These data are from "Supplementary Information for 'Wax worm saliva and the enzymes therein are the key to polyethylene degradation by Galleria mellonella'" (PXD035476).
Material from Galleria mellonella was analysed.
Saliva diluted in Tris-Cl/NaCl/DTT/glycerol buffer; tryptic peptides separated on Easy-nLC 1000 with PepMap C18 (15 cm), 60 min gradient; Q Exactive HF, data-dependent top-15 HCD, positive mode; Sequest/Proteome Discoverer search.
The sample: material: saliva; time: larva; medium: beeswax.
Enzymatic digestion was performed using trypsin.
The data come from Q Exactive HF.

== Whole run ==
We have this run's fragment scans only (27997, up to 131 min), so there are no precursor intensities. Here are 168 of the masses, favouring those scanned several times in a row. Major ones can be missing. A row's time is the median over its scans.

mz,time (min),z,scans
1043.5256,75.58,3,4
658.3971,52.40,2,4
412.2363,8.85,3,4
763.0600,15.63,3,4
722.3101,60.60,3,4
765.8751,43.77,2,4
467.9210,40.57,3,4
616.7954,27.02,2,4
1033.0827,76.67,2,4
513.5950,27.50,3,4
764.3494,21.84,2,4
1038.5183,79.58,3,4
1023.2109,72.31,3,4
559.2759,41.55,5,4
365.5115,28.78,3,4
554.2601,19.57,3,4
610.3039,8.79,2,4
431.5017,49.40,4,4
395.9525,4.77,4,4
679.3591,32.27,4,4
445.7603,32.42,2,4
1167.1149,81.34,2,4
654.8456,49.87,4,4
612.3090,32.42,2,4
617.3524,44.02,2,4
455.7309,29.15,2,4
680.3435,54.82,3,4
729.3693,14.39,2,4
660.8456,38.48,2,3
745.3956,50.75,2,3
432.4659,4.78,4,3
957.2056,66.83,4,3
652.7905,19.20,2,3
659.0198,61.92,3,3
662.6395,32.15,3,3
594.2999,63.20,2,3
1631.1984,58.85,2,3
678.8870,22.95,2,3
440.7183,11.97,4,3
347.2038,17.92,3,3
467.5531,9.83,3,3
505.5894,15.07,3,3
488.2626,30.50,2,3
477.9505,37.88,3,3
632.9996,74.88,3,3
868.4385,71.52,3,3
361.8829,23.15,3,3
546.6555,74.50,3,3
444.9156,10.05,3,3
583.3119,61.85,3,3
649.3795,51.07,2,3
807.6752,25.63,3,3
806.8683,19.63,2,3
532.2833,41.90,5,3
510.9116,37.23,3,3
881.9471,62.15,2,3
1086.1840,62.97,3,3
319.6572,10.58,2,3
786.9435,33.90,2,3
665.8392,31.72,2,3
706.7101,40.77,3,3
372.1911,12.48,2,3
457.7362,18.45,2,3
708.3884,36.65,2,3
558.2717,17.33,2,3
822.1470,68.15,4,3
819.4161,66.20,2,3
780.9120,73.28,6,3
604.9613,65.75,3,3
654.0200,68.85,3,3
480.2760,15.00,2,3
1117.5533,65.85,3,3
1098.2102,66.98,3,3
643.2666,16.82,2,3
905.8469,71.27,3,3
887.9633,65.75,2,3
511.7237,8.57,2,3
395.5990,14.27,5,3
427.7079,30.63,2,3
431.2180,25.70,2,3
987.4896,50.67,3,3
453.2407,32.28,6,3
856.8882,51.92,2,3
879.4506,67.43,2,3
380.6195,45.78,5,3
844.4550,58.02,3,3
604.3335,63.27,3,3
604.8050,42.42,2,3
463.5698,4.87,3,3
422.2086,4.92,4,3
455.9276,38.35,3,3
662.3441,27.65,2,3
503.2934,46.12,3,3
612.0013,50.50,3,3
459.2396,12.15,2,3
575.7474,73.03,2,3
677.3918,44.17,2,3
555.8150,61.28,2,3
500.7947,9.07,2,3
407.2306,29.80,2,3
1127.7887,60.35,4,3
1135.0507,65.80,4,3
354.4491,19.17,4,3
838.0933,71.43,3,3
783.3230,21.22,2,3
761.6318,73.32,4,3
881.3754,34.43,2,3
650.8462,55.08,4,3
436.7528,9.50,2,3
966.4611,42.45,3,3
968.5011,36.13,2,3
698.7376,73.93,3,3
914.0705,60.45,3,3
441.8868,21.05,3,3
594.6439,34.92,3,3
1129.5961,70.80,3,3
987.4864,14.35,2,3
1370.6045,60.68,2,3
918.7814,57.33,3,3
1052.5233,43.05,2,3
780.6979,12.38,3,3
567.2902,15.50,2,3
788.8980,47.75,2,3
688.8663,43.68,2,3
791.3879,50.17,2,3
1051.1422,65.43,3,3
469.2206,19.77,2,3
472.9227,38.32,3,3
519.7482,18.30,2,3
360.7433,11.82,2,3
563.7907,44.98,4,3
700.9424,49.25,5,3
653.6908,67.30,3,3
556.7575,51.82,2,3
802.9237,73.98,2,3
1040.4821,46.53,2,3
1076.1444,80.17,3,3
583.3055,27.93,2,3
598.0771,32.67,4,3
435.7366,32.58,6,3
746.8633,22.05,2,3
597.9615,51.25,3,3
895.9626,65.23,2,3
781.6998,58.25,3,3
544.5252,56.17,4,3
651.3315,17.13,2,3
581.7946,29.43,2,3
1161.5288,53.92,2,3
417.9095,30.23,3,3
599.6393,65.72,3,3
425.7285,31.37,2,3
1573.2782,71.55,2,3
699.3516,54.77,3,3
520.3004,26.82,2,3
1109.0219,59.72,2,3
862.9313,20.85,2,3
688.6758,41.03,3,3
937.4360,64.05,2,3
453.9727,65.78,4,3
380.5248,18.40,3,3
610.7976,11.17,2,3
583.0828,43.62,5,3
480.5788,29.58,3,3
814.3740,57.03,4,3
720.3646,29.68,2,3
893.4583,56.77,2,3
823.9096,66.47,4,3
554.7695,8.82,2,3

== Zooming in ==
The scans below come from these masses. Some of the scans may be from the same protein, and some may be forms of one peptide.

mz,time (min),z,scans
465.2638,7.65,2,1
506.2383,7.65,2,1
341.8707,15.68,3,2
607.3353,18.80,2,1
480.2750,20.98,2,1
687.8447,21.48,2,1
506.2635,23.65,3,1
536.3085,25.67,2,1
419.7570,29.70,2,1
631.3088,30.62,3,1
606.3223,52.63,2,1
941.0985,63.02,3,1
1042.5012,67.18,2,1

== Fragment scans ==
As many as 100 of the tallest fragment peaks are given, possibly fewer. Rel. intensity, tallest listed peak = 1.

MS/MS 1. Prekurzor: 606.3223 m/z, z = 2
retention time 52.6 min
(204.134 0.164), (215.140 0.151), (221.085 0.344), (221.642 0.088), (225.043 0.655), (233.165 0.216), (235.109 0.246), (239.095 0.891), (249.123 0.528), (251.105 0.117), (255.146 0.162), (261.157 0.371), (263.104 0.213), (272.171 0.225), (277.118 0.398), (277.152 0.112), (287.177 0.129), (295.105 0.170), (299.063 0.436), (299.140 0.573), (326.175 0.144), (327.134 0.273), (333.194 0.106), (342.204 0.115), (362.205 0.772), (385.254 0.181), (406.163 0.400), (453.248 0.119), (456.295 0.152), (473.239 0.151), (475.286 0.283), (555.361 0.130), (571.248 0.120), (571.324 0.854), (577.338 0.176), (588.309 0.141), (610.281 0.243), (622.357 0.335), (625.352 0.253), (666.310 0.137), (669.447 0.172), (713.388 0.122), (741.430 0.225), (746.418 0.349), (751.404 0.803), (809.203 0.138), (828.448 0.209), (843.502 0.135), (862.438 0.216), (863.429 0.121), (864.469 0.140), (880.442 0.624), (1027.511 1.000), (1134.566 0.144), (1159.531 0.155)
Proposed peptides:
1. AIFEEFLTGGK: 99%
Source protein: Uncharacterized protein C05D11.1-like (LOC113516737, A0ABM3N2Q4)
Fragment matches:
- y2, 204.134
- y3, 261.157
- y4, 362.205
- y5, 475.286
- y6, 622.357
- y7, 751.404
- y8, 880.442
- y9, 1027.511
- y8-H2O, 862.438
- internal FEE, 406.163

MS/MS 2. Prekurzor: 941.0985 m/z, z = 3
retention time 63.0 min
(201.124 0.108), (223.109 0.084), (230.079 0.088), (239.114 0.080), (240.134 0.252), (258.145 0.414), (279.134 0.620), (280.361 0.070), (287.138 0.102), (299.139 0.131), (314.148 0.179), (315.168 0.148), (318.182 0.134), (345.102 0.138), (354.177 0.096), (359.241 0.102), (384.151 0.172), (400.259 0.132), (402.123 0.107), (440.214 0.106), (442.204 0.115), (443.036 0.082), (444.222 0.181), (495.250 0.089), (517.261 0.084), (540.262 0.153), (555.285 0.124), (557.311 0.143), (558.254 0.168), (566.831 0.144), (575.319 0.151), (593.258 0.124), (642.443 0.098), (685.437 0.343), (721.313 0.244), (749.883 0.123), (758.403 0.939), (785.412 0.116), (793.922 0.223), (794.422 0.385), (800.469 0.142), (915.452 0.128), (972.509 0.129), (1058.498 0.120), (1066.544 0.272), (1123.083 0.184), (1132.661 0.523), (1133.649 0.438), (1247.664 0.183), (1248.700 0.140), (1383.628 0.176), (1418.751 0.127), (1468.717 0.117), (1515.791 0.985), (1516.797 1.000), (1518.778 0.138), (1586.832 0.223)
Proposed peptides: no confident match

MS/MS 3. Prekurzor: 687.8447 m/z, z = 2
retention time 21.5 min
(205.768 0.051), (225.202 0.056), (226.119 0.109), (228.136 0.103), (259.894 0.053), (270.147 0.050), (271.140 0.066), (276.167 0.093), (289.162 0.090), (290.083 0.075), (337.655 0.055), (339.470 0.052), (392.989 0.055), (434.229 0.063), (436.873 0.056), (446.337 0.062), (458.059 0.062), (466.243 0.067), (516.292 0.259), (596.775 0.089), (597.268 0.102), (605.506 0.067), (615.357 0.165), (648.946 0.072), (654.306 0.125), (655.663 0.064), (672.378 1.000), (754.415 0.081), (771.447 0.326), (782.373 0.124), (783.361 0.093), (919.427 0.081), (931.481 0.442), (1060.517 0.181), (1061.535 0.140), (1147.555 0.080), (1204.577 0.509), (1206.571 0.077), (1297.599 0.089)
Proposed peptides:
1. AVGSEC[+57.0215]VGVNINR: 99%
Source protein: Carboxypeptidase B-like (LOC113520040, A0ABM3MEF5)
Fragment matches:
- y2, 289.162
- y4, 516.292
- y5, 615.357
- y6, 672.378
- y7, 771.447
- y8, 931.481
- y8++, 466.243
- y9, 1060.517
- y10, 1147.555
- y11, 1204.577
- b3, 228.136
- y7-NH3, 754.415
- internal GVN, 271.140
- internal EC[+57.0215], 290.083

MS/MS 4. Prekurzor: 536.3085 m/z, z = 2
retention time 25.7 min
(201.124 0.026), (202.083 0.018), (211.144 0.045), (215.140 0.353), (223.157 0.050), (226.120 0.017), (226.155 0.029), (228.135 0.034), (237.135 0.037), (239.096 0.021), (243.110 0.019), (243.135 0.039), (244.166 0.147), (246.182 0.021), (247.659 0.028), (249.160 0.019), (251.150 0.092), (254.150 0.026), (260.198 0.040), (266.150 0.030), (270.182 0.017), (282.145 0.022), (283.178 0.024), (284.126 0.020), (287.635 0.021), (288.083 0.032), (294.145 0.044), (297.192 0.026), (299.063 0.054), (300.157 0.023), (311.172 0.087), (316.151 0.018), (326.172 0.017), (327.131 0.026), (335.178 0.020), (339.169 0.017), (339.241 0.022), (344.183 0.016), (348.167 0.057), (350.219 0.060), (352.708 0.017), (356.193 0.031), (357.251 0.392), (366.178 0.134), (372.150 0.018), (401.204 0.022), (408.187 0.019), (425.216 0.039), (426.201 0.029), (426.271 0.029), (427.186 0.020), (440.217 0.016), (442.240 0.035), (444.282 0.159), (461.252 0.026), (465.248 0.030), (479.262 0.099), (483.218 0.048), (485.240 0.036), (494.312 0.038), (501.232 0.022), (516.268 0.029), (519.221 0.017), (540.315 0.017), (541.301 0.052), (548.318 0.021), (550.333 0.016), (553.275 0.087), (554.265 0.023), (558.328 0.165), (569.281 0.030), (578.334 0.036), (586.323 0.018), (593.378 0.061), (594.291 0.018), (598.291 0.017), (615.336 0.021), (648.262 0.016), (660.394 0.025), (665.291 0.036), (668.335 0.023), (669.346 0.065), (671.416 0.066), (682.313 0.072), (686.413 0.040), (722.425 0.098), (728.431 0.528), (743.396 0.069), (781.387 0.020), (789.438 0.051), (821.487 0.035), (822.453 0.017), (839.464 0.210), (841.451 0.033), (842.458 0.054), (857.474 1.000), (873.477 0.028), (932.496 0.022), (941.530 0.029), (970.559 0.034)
Proposed peptides:
1. TLEGINSPIK: 99%
Source protein: Transmembrane protease serine 9-like (LOC113512560, A0ABM3MXJ7)
Fragment matches:
- y2, 260.198
- y3, 357.251
- y4, 444.282
- y5, 558.328
- y6, 671.416
- y7, 728.431
- y8, 857.474
- y9, 970.559
- b2, 215.140
- b3, 344.183
- b4, 401.204
- y3-H2O, 339.241
- y4-H2O, 426.271
- y5-H2O, 540.315
- y5-NH3, 541.301
- y8-H2O, 839.464
- b3-H2O, 326.172
- internal NS, 202.083
- internal PI, 211.144
- internal IN, 228.135
- internal LE, 243.135
- internal LEG-H2O, 282.145
- internal LEG, 300.157

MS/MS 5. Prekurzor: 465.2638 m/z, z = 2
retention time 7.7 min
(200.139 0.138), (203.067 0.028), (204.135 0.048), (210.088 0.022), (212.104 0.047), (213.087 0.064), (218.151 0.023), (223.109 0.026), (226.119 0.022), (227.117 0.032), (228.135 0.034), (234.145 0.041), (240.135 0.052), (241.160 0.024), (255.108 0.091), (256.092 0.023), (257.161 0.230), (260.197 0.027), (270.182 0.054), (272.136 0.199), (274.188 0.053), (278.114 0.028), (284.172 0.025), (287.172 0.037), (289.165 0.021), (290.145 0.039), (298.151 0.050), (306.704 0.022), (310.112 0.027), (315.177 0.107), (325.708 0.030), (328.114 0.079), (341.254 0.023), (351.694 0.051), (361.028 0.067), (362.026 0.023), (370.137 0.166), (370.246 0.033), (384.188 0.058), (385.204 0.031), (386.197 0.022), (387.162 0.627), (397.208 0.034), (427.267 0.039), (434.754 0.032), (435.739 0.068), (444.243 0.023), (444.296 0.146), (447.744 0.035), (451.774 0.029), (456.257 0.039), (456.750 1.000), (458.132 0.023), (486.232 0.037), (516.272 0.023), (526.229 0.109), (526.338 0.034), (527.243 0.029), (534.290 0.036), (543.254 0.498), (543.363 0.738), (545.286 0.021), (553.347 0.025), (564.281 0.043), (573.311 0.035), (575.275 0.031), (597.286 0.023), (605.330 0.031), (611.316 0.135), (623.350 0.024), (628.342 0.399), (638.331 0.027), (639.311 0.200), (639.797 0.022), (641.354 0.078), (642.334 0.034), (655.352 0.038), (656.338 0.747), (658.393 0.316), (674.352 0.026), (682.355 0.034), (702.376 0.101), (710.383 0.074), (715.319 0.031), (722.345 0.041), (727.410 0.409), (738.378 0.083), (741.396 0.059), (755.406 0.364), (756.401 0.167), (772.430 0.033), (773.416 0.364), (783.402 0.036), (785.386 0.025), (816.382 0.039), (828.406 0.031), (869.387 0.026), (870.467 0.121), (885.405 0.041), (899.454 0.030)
Proposed peptides:
1. RDDVGLVR: 99%
Source protein: Transmembrane protease serine 9-like (LOC113512560, A0ABM3MXJ7)
Fragment matches:
- y2, 274.188
- y4, 444.296
- y5, 543.363
- y6, 658.393
- y7, 773.416
- b2, 272.136
- b3, 387.162
- b4, 486.232
- b5, 543.254
- b6, 656.338
- b7, 755.406
- y2-NH3, 257.161
- y3-NH3, 370.246
- y4-NH3, 427.267
- y5-NH3, 526.338
- b2-NH3, 255.108
- b3-NH3, 370.137
- b5-NH3, 526.229
- b6-H2O, 638.331
- b6-NH3, 639.311
- b7-NH3, 738.378
- a6, 628.342
- a7, 727.410
- p-H2O++, 456.257
- p-NH3++, 456.750
- internal VGL, 270.182

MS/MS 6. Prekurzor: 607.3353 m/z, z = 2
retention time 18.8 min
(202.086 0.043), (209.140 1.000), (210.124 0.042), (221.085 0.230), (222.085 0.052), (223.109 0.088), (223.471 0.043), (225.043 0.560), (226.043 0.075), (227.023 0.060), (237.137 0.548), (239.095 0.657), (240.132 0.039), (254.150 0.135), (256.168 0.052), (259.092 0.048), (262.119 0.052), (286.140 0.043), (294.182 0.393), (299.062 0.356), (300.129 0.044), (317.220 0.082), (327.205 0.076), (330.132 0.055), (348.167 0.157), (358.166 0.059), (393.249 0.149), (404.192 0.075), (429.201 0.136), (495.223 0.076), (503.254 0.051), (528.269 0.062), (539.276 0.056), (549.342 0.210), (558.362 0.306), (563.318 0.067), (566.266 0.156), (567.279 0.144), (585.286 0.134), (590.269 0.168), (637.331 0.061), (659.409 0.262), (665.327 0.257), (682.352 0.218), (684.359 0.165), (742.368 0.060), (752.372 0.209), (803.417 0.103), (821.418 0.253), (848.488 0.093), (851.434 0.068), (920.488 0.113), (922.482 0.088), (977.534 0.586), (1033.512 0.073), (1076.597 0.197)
Proposed peptides: unassigned

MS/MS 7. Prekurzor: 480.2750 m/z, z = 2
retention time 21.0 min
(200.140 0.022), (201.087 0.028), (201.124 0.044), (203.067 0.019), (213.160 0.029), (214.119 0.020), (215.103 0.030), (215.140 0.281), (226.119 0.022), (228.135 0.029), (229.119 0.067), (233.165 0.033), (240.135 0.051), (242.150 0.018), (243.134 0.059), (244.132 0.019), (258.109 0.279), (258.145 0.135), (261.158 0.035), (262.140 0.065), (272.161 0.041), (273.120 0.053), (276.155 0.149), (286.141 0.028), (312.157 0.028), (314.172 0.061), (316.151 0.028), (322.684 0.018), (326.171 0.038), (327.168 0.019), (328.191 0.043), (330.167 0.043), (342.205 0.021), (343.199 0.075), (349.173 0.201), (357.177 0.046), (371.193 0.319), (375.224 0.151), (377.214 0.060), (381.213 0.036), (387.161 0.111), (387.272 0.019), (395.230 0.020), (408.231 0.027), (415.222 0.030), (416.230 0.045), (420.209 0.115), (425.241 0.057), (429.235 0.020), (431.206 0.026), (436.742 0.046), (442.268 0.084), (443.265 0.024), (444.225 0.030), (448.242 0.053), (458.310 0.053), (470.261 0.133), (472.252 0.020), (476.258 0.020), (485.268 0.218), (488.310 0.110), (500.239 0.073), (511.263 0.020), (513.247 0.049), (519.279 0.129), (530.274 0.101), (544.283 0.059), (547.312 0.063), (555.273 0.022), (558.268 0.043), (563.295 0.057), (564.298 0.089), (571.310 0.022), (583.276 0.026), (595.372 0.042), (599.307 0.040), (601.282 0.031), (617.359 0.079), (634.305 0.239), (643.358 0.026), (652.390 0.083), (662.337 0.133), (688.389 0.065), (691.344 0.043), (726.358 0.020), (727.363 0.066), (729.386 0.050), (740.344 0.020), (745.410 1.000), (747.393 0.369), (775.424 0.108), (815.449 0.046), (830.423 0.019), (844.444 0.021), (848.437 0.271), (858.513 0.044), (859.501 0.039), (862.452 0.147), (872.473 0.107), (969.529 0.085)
Proposed peptides:
1. TLGAELVEK: 99%
Source protein: Transmembrane protease serine 9-like (LOC113512560, A0ABM3MXJ7)
Fragment matches:
- y2, 276.155
- y3, 375.224
- y4, 488.310
- y6, 688.389
- y7, 745.410
- b2, 215.140
- b3, 272.161
- b4, 343.199
- y2-H2O, 258.145
- internal LGA, 242.150
- internal GAE, 258.109
- internal AEL, 314.172
- internal ELV, 342.205
- internal LGAE, 371.193
Likely co-fragmented peptide: VSIDVVSDK, 2+, precursor 481.26. Ions: y2 262.140, y3 349.173, b4 415.222, y4 448.242, y5 547.312, y6 662.337, y7 775.424, y8 862.452

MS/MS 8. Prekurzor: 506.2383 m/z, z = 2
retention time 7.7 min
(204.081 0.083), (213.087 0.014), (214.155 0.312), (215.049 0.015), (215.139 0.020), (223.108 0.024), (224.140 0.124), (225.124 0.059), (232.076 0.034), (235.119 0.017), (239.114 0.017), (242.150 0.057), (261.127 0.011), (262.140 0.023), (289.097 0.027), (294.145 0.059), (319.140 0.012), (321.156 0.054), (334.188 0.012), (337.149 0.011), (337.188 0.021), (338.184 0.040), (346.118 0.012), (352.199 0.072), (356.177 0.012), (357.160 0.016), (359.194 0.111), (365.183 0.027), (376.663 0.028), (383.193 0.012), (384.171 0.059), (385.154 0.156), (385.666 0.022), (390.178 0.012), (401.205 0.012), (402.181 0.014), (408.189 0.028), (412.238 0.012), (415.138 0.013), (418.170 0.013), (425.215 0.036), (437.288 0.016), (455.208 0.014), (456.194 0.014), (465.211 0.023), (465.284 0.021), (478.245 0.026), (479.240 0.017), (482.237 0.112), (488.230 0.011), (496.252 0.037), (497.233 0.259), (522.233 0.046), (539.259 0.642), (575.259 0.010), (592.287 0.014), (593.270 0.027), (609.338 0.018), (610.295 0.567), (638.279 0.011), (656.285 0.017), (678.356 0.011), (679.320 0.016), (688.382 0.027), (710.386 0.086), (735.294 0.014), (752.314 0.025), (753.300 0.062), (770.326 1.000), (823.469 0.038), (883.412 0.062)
Proposed peptides:
1. QIC[+57.0215]AGGSYR: 99%
Source protein: Transmembrane protease serine 9-like (LOC113512560, A0ABM3MXJ7)
Fragment matches:
- y2, 338.184
- y3, 425.215
- y4, 482.237
- y5, 539.259
- y6, 610.295
- y7, 770.326
- y7++, 385.666
- y8, 883.412
- b2, 242.150
- b3, 402.181
- y2-NH3, 321.156
- y3-NH3, 408.189
- y4-NH3, 465.211
- y5-NH3, 522.233
- y5-H2O++, 261.127
- y6-H2O, 592.287
- y6-NH3, 593.270
- y7-H2O, 752.314
- y7-NH3, 753.300
- y7-H2O++, 376.663
- b2-H2O, 224.140
- b2-NH3, 225.124
- b3-H2O, 384.171
- b3-NH3, 385.154
- b4-H2O, 455.208
- b4-NH3, 456.194
- b7-H2O, 656.285
- a2, 214.155
- p-H2O++, 497.233
- internal C[+57.0215]A-CO, 204.081
- internal C[+57.0215]A, 232.076
- internal C[+57.0215]AG, 289.097
- internal C[+57.0215]AGG, 346.118
Likely co-fragmented peptide: GEITIHPDK, 2+, precursor 505.27. Ions: y2 262.140, y3 359.194, b4 401.205, y4 496.252, y5 609.338, y6 710.386, y7 823.469

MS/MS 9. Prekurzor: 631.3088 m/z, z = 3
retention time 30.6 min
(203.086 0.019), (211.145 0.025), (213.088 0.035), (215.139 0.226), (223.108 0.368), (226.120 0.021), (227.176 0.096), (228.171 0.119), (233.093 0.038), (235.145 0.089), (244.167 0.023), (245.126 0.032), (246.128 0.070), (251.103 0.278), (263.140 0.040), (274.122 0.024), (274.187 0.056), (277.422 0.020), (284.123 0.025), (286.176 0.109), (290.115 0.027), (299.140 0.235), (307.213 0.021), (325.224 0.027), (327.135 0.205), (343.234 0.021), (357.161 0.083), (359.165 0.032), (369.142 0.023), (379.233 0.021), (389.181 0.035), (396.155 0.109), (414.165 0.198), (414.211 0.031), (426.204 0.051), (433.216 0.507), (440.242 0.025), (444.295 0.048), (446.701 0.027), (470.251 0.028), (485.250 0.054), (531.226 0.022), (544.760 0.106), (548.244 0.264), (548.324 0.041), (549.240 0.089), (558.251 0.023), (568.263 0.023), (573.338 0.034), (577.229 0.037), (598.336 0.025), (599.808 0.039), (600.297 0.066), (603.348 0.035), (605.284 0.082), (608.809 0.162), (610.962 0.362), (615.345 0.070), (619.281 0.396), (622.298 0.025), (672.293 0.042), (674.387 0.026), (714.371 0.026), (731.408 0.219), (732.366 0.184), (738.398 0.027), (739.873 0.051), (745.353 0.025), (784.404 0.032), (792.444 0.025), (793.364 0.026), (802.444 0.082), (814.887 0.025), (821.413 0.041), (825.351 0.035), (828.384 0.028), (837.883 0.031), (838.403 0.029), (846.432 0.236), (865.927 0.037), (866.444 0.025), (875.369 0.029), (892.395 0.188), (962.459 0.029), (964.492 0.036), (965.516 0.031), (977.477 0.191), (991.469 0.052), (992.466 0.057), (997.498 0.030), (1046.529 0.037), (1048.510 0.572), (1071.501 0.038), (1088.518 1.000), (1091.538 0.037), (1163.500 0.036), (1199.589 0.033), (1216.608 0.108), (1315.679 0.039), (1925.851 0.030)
Proposed peptides:
1. YSYYVKPVC[+57.0215]LADGNSR: 99%
Source protein: Transmembrane protease serine 9-like (LOC113512560, A0ABM3MXJ7)
Fragment matches:
- y4, 433.216
- y5, 548.244
- y6, 619.281
- y7, 732.366
- y8, 892.395
- y8++, 446.701
- y9, 991.469
- y10, 1088.518
- y10++, 544.760
- y11, 1216.608
- y11++, 608.809
- y12, 1315.679
- y13++, 739.873
- y14++, 821.413
- b2, 251.103
- b3, 414.165
- b4, 577.229
- y2-NH3, 245.126
- y3-NH3, 359.165
- y8-NH3, 875.369
- y10-NH3, 1071.501
- y11-NH3, 1199.589
- y11-H2O++, 599.808
- y11-NH3++, 600.297
- b2-H2O, 233.093
- b3-H2O, 396.155
- a2, 223.108
- internal VK, 228.171
- internal YV-CO, 235.145
- internal C[+57.0215]L-CO, 246.128
- internal YV, 263.140
- internal C[+57.0215]L, 274.122
- internal YY-CO, 299.140
- internal VKP, 325.224
- internal YY, 327.135
- internal PVC[+57.0215], 357.161
- internal YYV, 426.204
- y9 M+1, 992.466

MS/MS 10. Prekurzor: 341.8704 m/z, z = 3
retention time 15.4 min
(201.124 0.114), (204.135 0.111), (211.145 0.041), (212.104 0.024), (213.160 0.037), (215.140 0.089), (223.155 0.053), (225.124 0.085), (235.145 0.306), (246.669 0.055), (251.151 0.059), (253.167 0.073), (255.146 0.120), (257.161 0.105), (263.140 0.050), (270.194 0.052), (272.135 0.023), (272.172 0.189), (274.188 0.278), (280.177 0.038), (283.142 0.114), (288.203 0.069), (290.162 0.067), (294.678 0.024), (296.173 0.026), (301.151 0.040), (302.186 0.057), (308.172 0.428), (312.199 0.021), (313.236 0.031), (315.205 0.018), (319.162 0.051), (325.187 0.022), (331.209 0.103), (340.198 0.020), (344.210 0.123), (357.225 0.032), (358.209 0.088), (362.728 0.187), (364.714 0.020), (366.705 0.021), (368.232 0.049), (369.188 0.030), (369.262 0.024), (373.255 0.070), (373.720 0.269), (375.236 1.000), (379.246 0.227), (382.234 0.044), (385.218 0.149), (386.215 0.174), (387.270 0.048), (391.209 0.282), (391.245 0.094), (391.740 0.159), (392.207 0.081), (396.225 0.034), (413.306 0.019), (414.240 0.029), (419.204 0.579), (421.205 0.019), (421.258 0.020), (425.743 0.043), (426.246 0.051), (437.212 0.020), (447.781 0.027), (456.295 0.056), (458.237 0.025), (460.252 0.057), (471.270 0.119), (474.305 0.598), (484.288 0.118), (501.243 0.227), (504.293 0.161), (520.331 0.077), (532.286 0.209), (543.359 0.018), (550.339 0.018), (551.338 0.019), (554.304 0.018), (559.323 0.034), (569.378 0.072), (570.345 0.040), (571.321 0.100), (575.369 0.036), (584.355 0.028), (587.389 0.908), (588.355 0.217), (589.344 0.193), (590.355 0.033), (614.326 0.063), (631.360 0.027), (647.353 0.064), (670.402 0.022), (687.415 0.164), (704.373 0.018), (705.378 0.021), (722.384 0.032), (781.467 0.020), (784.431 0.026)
Proposed peptides:
1. ELGHLVTVR: 99%
Source protein: Transmembrane protease serine 9-like (LOC113512560, A0ABM3MXJ7)
Fragment matches:
- y2, 274.188
- y3, 375.236
- y4, 474.305
- y5, 587.389
- y6++, 362.728
- y7, 781.467
- y8++, 447.781
- b4, 437.212
- b6++, 325.187
- y2-NH3, 257.161
- y3-H2O, 357.225
- y3-NH3, 358.209
- y4-H2O, 456.295
- y5-H2O, 569.378
- y7-H2O++, 382.234
- b2-H2O, 225.124
- b4-H2O, 419.204
- b5-H2O, 532.286
- b6-H2O, 631.360
- b7-H2O++, 366.705
- a2, 215.140
- internal VT, 201.124
- internal LV, 213.160
- internal HL-CO, 223.155
- internal HL, 251.151
- internal LGH, 308.172
- internal LGHL, 421.258

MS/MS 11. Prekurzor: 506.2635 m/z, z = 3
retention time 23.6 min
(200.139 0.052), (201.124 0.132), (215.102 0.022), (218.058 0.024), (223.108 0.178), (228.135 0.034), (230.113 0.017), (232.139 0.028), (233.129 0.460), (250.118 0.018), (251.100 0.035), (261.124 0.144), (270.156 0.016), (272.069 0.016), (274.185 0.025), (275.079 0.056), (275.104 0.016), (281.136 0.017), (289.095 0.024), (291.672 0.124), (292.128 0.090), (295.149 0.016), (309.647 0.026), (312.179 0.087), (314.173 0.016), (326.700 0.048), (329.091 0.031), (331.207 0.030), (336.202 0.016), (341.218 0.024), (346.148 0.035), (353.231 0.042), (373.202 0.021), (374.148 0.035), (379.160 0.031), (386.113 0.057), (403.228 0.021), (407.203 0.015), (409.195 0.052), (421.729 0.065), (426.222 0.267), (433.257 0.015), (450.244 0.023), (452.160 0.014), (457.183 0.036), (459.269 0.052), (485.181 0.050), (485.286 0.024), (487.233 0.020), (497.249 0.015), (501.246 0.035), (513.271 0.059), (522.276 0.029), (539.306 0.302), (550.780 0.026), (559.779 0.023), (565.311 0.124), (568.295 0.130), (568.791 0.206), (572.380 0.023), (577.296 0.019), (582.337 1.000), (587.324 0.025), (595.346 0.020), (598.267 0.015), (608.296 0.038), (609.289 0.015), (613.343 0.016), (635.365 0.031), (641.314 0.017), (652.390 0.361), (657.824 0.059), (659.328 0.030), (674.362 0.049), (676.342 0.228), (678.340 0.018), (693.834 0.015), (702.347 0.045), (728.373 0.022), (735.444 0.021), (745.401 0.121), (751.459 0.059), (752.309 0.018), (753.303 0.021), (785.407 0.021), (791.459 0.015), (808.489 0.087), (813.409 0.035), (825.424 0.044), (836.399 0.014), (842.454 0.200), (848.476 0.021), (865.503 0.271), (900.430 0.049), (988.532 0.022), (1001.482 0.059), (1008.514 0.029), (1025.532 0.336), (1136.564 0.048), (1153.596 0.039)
Proposed peptides:
1. ISYQC[+57.0215]GGVLINHR: 99%
Source protein: Transmembrane protease serine 9-like (LOC113512560, A0ABM3MXJ7)
Fragment matches:
- y2, 312.179
- y3, 426.222
- y4, 539.306
- y4++, 270.156
- y5, 652.390
- y5++, 326.700
- y6, 751.459
- y8, 865.503
- y8++, 433.257
- y9, 1025.532
- y9++, 513.271
- y10, 1153.596
- y10++, 577.296
- y12++, 702.347
- b2, 201.124
- y2-NH3, 295.149
- y3-NH3, 409.195
- y4-NH3, 522.276
- y5-NH3, 635.365
- y7-NH3, 791.459
- y8-NH3, 848.476
- y9-NH3, 1008.514
- y10-NH3, 1136.564
- y10-NH3++, 568.791
- y12-NH3++, 693.834
- internal C[+57.0215]GG, 275.079
- internal LIN, 341.218
- internal C[+57.0215]GGV, 374.148
- internal SYQ, 379.160
- internal YQC[+57.0215], 452.160
Likely co-fragmented peptide: TVVDVTSHPEFQR, 3+, precursor 505.59. Ions: y3 450.244, y5 676.342, y7 900.430, y8 1001.482

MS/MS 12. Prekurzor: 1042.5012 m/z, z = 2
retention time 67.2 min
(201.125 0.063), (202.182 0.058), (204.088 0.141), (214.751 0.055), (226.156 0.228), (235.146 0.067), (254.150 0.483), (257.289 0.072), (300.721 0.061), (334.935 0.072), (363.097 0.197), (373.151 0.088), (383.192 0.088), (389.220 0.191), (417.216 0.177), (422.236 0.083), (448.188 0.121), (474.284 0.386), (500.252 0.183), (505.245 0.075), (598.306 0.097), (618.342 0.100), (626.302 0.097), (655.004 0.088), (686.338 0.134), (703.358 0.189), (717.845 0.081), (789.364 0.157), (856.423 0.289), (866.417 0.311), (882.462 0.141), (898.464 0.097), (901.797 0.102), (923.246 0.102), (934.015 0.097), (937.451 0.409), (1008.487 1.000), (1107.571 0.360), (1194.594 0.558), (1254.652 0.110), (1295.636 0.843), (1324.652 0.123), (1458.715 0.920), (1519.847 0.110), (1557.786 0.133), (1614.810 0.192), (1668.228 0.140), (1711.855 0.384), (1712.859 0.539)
Proposed peptides:
1. EGWPGVYTSVAAYNDWIR: 99%
Source protein: Transmembrane protease serine 9-like (LOC113512560, A0ABM3MXJ7)
Fragment matches:
- y3, 474.284
- y5, 703.358
- y6, 866.417
- y7, 937.451
- y8, 1008.487
- y9, 1107.571
- y10, 1194.594
- y11, 1295.636
- y12, 1458.715
- y13, 1557.786
- y14, 1614.810
- y15, 1711.855
- y15++, 856.423
- b3, 373.151
- b6, 626.302
- b7, 789.364
- y5-NH3, 686.338
- a6, 598.306
- internal PGV, 254.150
- internal PGVY, 417.216
- y15 M+1, 1712.859

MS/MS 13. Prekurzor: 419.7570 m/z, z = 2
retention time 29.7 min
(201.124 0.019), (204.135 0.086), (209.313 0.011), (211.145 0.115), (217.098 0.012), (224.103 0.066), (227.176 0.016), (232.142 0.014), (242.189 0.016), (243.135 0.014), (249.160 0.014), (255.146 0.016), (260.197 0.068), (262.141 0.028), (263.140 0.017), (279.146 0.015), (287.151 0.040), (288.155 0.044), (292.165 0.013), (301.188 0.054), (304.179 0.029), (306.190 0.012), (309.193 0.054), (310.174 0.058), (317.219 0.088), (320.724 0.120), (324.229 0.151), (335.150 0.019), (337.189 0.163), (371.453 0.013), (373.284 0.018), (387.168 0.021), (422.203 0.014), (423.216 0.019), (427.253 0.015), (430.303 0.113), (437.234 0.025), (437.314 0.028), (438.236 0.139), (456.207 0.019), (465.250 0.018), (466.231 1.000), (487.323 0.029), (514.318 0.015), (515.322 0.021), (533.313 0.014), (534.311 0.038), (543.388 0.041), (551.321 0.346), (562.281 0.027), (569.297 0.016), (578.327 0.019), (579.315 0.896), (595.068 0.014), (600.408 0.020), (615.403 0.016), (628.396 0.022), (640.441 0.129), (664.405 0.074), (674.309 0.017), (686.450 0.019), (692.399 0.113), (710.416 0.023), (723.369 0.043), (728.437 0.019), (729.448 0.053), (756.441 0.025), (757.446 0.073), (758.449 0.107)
Proposed peptides:
1. [-17.0265]-QSPIGIIK: 99%
Source protein: chitin synthase (LOC113516910, A0ABM3M848)
Fragment matches:
- y2, 260.197
- y3, 373.284
- y4, 430.303
- y5, 543.388
- y6, 640.441
- y6++, 320.724
- b5, 466.231
- b6, 579.315
- b7, 692.399
- y2-H2O, 242.189
- a5, 438.236
- a6, 551.321
- a7, 664.405
- internal PI, 211.145
- internal II, 227.176

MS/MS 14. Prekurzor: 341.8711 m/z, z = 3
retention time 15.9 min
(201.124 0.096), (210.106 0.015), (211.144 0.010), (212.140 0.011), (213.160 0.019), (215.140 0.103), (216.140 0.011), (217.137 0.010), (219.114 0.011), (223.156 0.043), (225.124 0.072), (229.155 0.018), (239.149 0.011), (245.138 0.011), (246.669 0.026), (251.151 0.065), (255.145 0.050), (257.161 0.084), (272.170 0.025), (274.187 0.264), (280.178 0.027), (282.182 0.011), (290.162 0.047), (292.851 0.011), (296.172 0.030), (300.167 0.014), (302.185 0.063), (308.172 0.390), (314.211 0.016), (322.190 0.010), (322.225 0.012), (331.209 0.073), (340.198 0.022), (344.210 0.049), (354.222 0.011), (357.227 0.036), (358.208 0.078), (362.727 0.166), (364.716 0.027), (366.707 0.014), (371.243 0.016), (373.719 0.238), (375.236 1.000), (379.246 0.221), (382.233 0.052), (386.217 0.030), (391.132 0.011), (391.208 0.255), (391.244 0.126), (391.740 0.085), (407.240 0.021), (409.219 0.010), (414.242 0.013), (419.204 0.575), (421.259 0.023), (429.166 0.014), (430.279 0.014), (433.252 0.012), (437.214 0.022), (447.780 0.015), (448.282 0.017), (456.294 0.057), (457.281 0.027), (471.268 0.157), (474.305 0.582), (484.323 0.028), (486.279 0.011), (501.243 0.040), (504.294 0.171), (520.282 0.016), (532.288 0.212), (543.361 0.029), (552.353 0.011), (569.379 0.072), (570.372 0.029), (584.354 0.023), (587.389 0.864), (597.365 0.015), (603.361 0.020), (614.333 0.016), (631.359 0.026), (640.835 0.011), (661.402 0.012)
Same precursor as scan 10. Shared peaks include that scan's b4, y2, y3, y4, y5, y6++ and y8++.
Proposed peptides:
1. ELGHLVTVR: 99%
Source protein: Transmembrane protease serine 9-like (LOC113512560, A0ABM3MXJ7)
Fragment matches:
- y2, 274.187
- y3, 375.236
- y4, 474.305
- y5, 587.389
- y6++, 362.727
- y8++, 447.780
- b4, 437.214
- b4++, 219.114
- y2-NH3, 257.161
- y3-H2O, 357.227
- y3-NH3, 358.208
- y4-H2O, 456.294
- y4-NH3, 457.281
- y5-H2O, 569.379
- y7-H2O++, 382.233
- b2-H2O, 225.124
- b4-H2O, 419.204
- b4-H2O++, 210.106
- b5-H2O, 532.288
- b6-H2O, 631.359
- b7-H2O++, 366.707
- a2, 215.140
- a4, 409.219
- internal VT, 201.124
- internal LV, 213.160
- internal HL-CO, 223.156
- internal HL, 251.151
- internal LGH, 308.172
- internal LVT, 314.211
- internal GHLV, 407.240
- internal LGHL, 421.259
- y8++ M+1, 448.282

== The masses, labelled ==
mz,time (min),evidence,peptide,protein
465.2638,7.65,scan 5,RDDVGLVR,Transmembrane protease serine 9-like (A0ABM3MXJ7)
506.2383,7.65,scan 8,QIC[+57.0215]AGGSYR,Transmembrane protease serine 9-like (A0ABM3MXJ7)
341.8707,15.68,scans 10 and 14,ELGHLVTVR,Transmembrane protease serine 9-like (A0ABM3MXJ7)
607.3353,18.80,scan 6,unassigned,-
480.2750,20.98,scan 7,TLGAELVEK,Transmembrane protease serine 9-like (A0ABM3MXJ7)
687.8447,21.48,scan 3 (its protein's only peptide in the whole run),AVGSEC[+57.0215]VGVNINR,Carboxypeptidase B-like (A0ABM3MEF5) (rests on one peptide)
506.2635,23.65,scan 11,ISYQC[+57.0215]GGVLINHR,Transmembrane protease serine 9-like (A0ABM3MXJ7)
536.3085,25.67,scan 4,TLEGINSPIK,Transmembrane protease serine 9-like (A0ABM3MXJ7)
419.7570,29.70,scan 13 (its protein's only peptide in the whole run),[-17.0265]-QSPIGIIK,chitin synthase (A0ABM3M848) (rests on one peptide)
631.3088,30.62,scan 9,YSYYVKPVC[+57.0215]LADGNSR,Transmembrane protease serine 9-like (A0ABM3MXJ7)
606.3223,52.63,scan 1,AIFEEFLTGGK,Uncharacterized protein C05D11.1-like (A0ABM3N2Q4)
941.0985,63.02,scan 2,unassigned,-
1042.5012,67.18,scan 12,EGWPGVYTSVAAYNDWIR,Transmembrane protease serine 9-like (A0ABM3MXJ7)

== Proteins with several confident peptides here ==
- Scans 4, 5, 7, 8, 9, 10, 11, 12 and 14: 8 peptides of Transmembrane protease serine 9-like (LOC113512560, A0ABM3MXJ7). These scans cover residues 526-538, 554-562, 605-612, 619-634, 649-658, 677-694 and 730-747 of its 755 residues.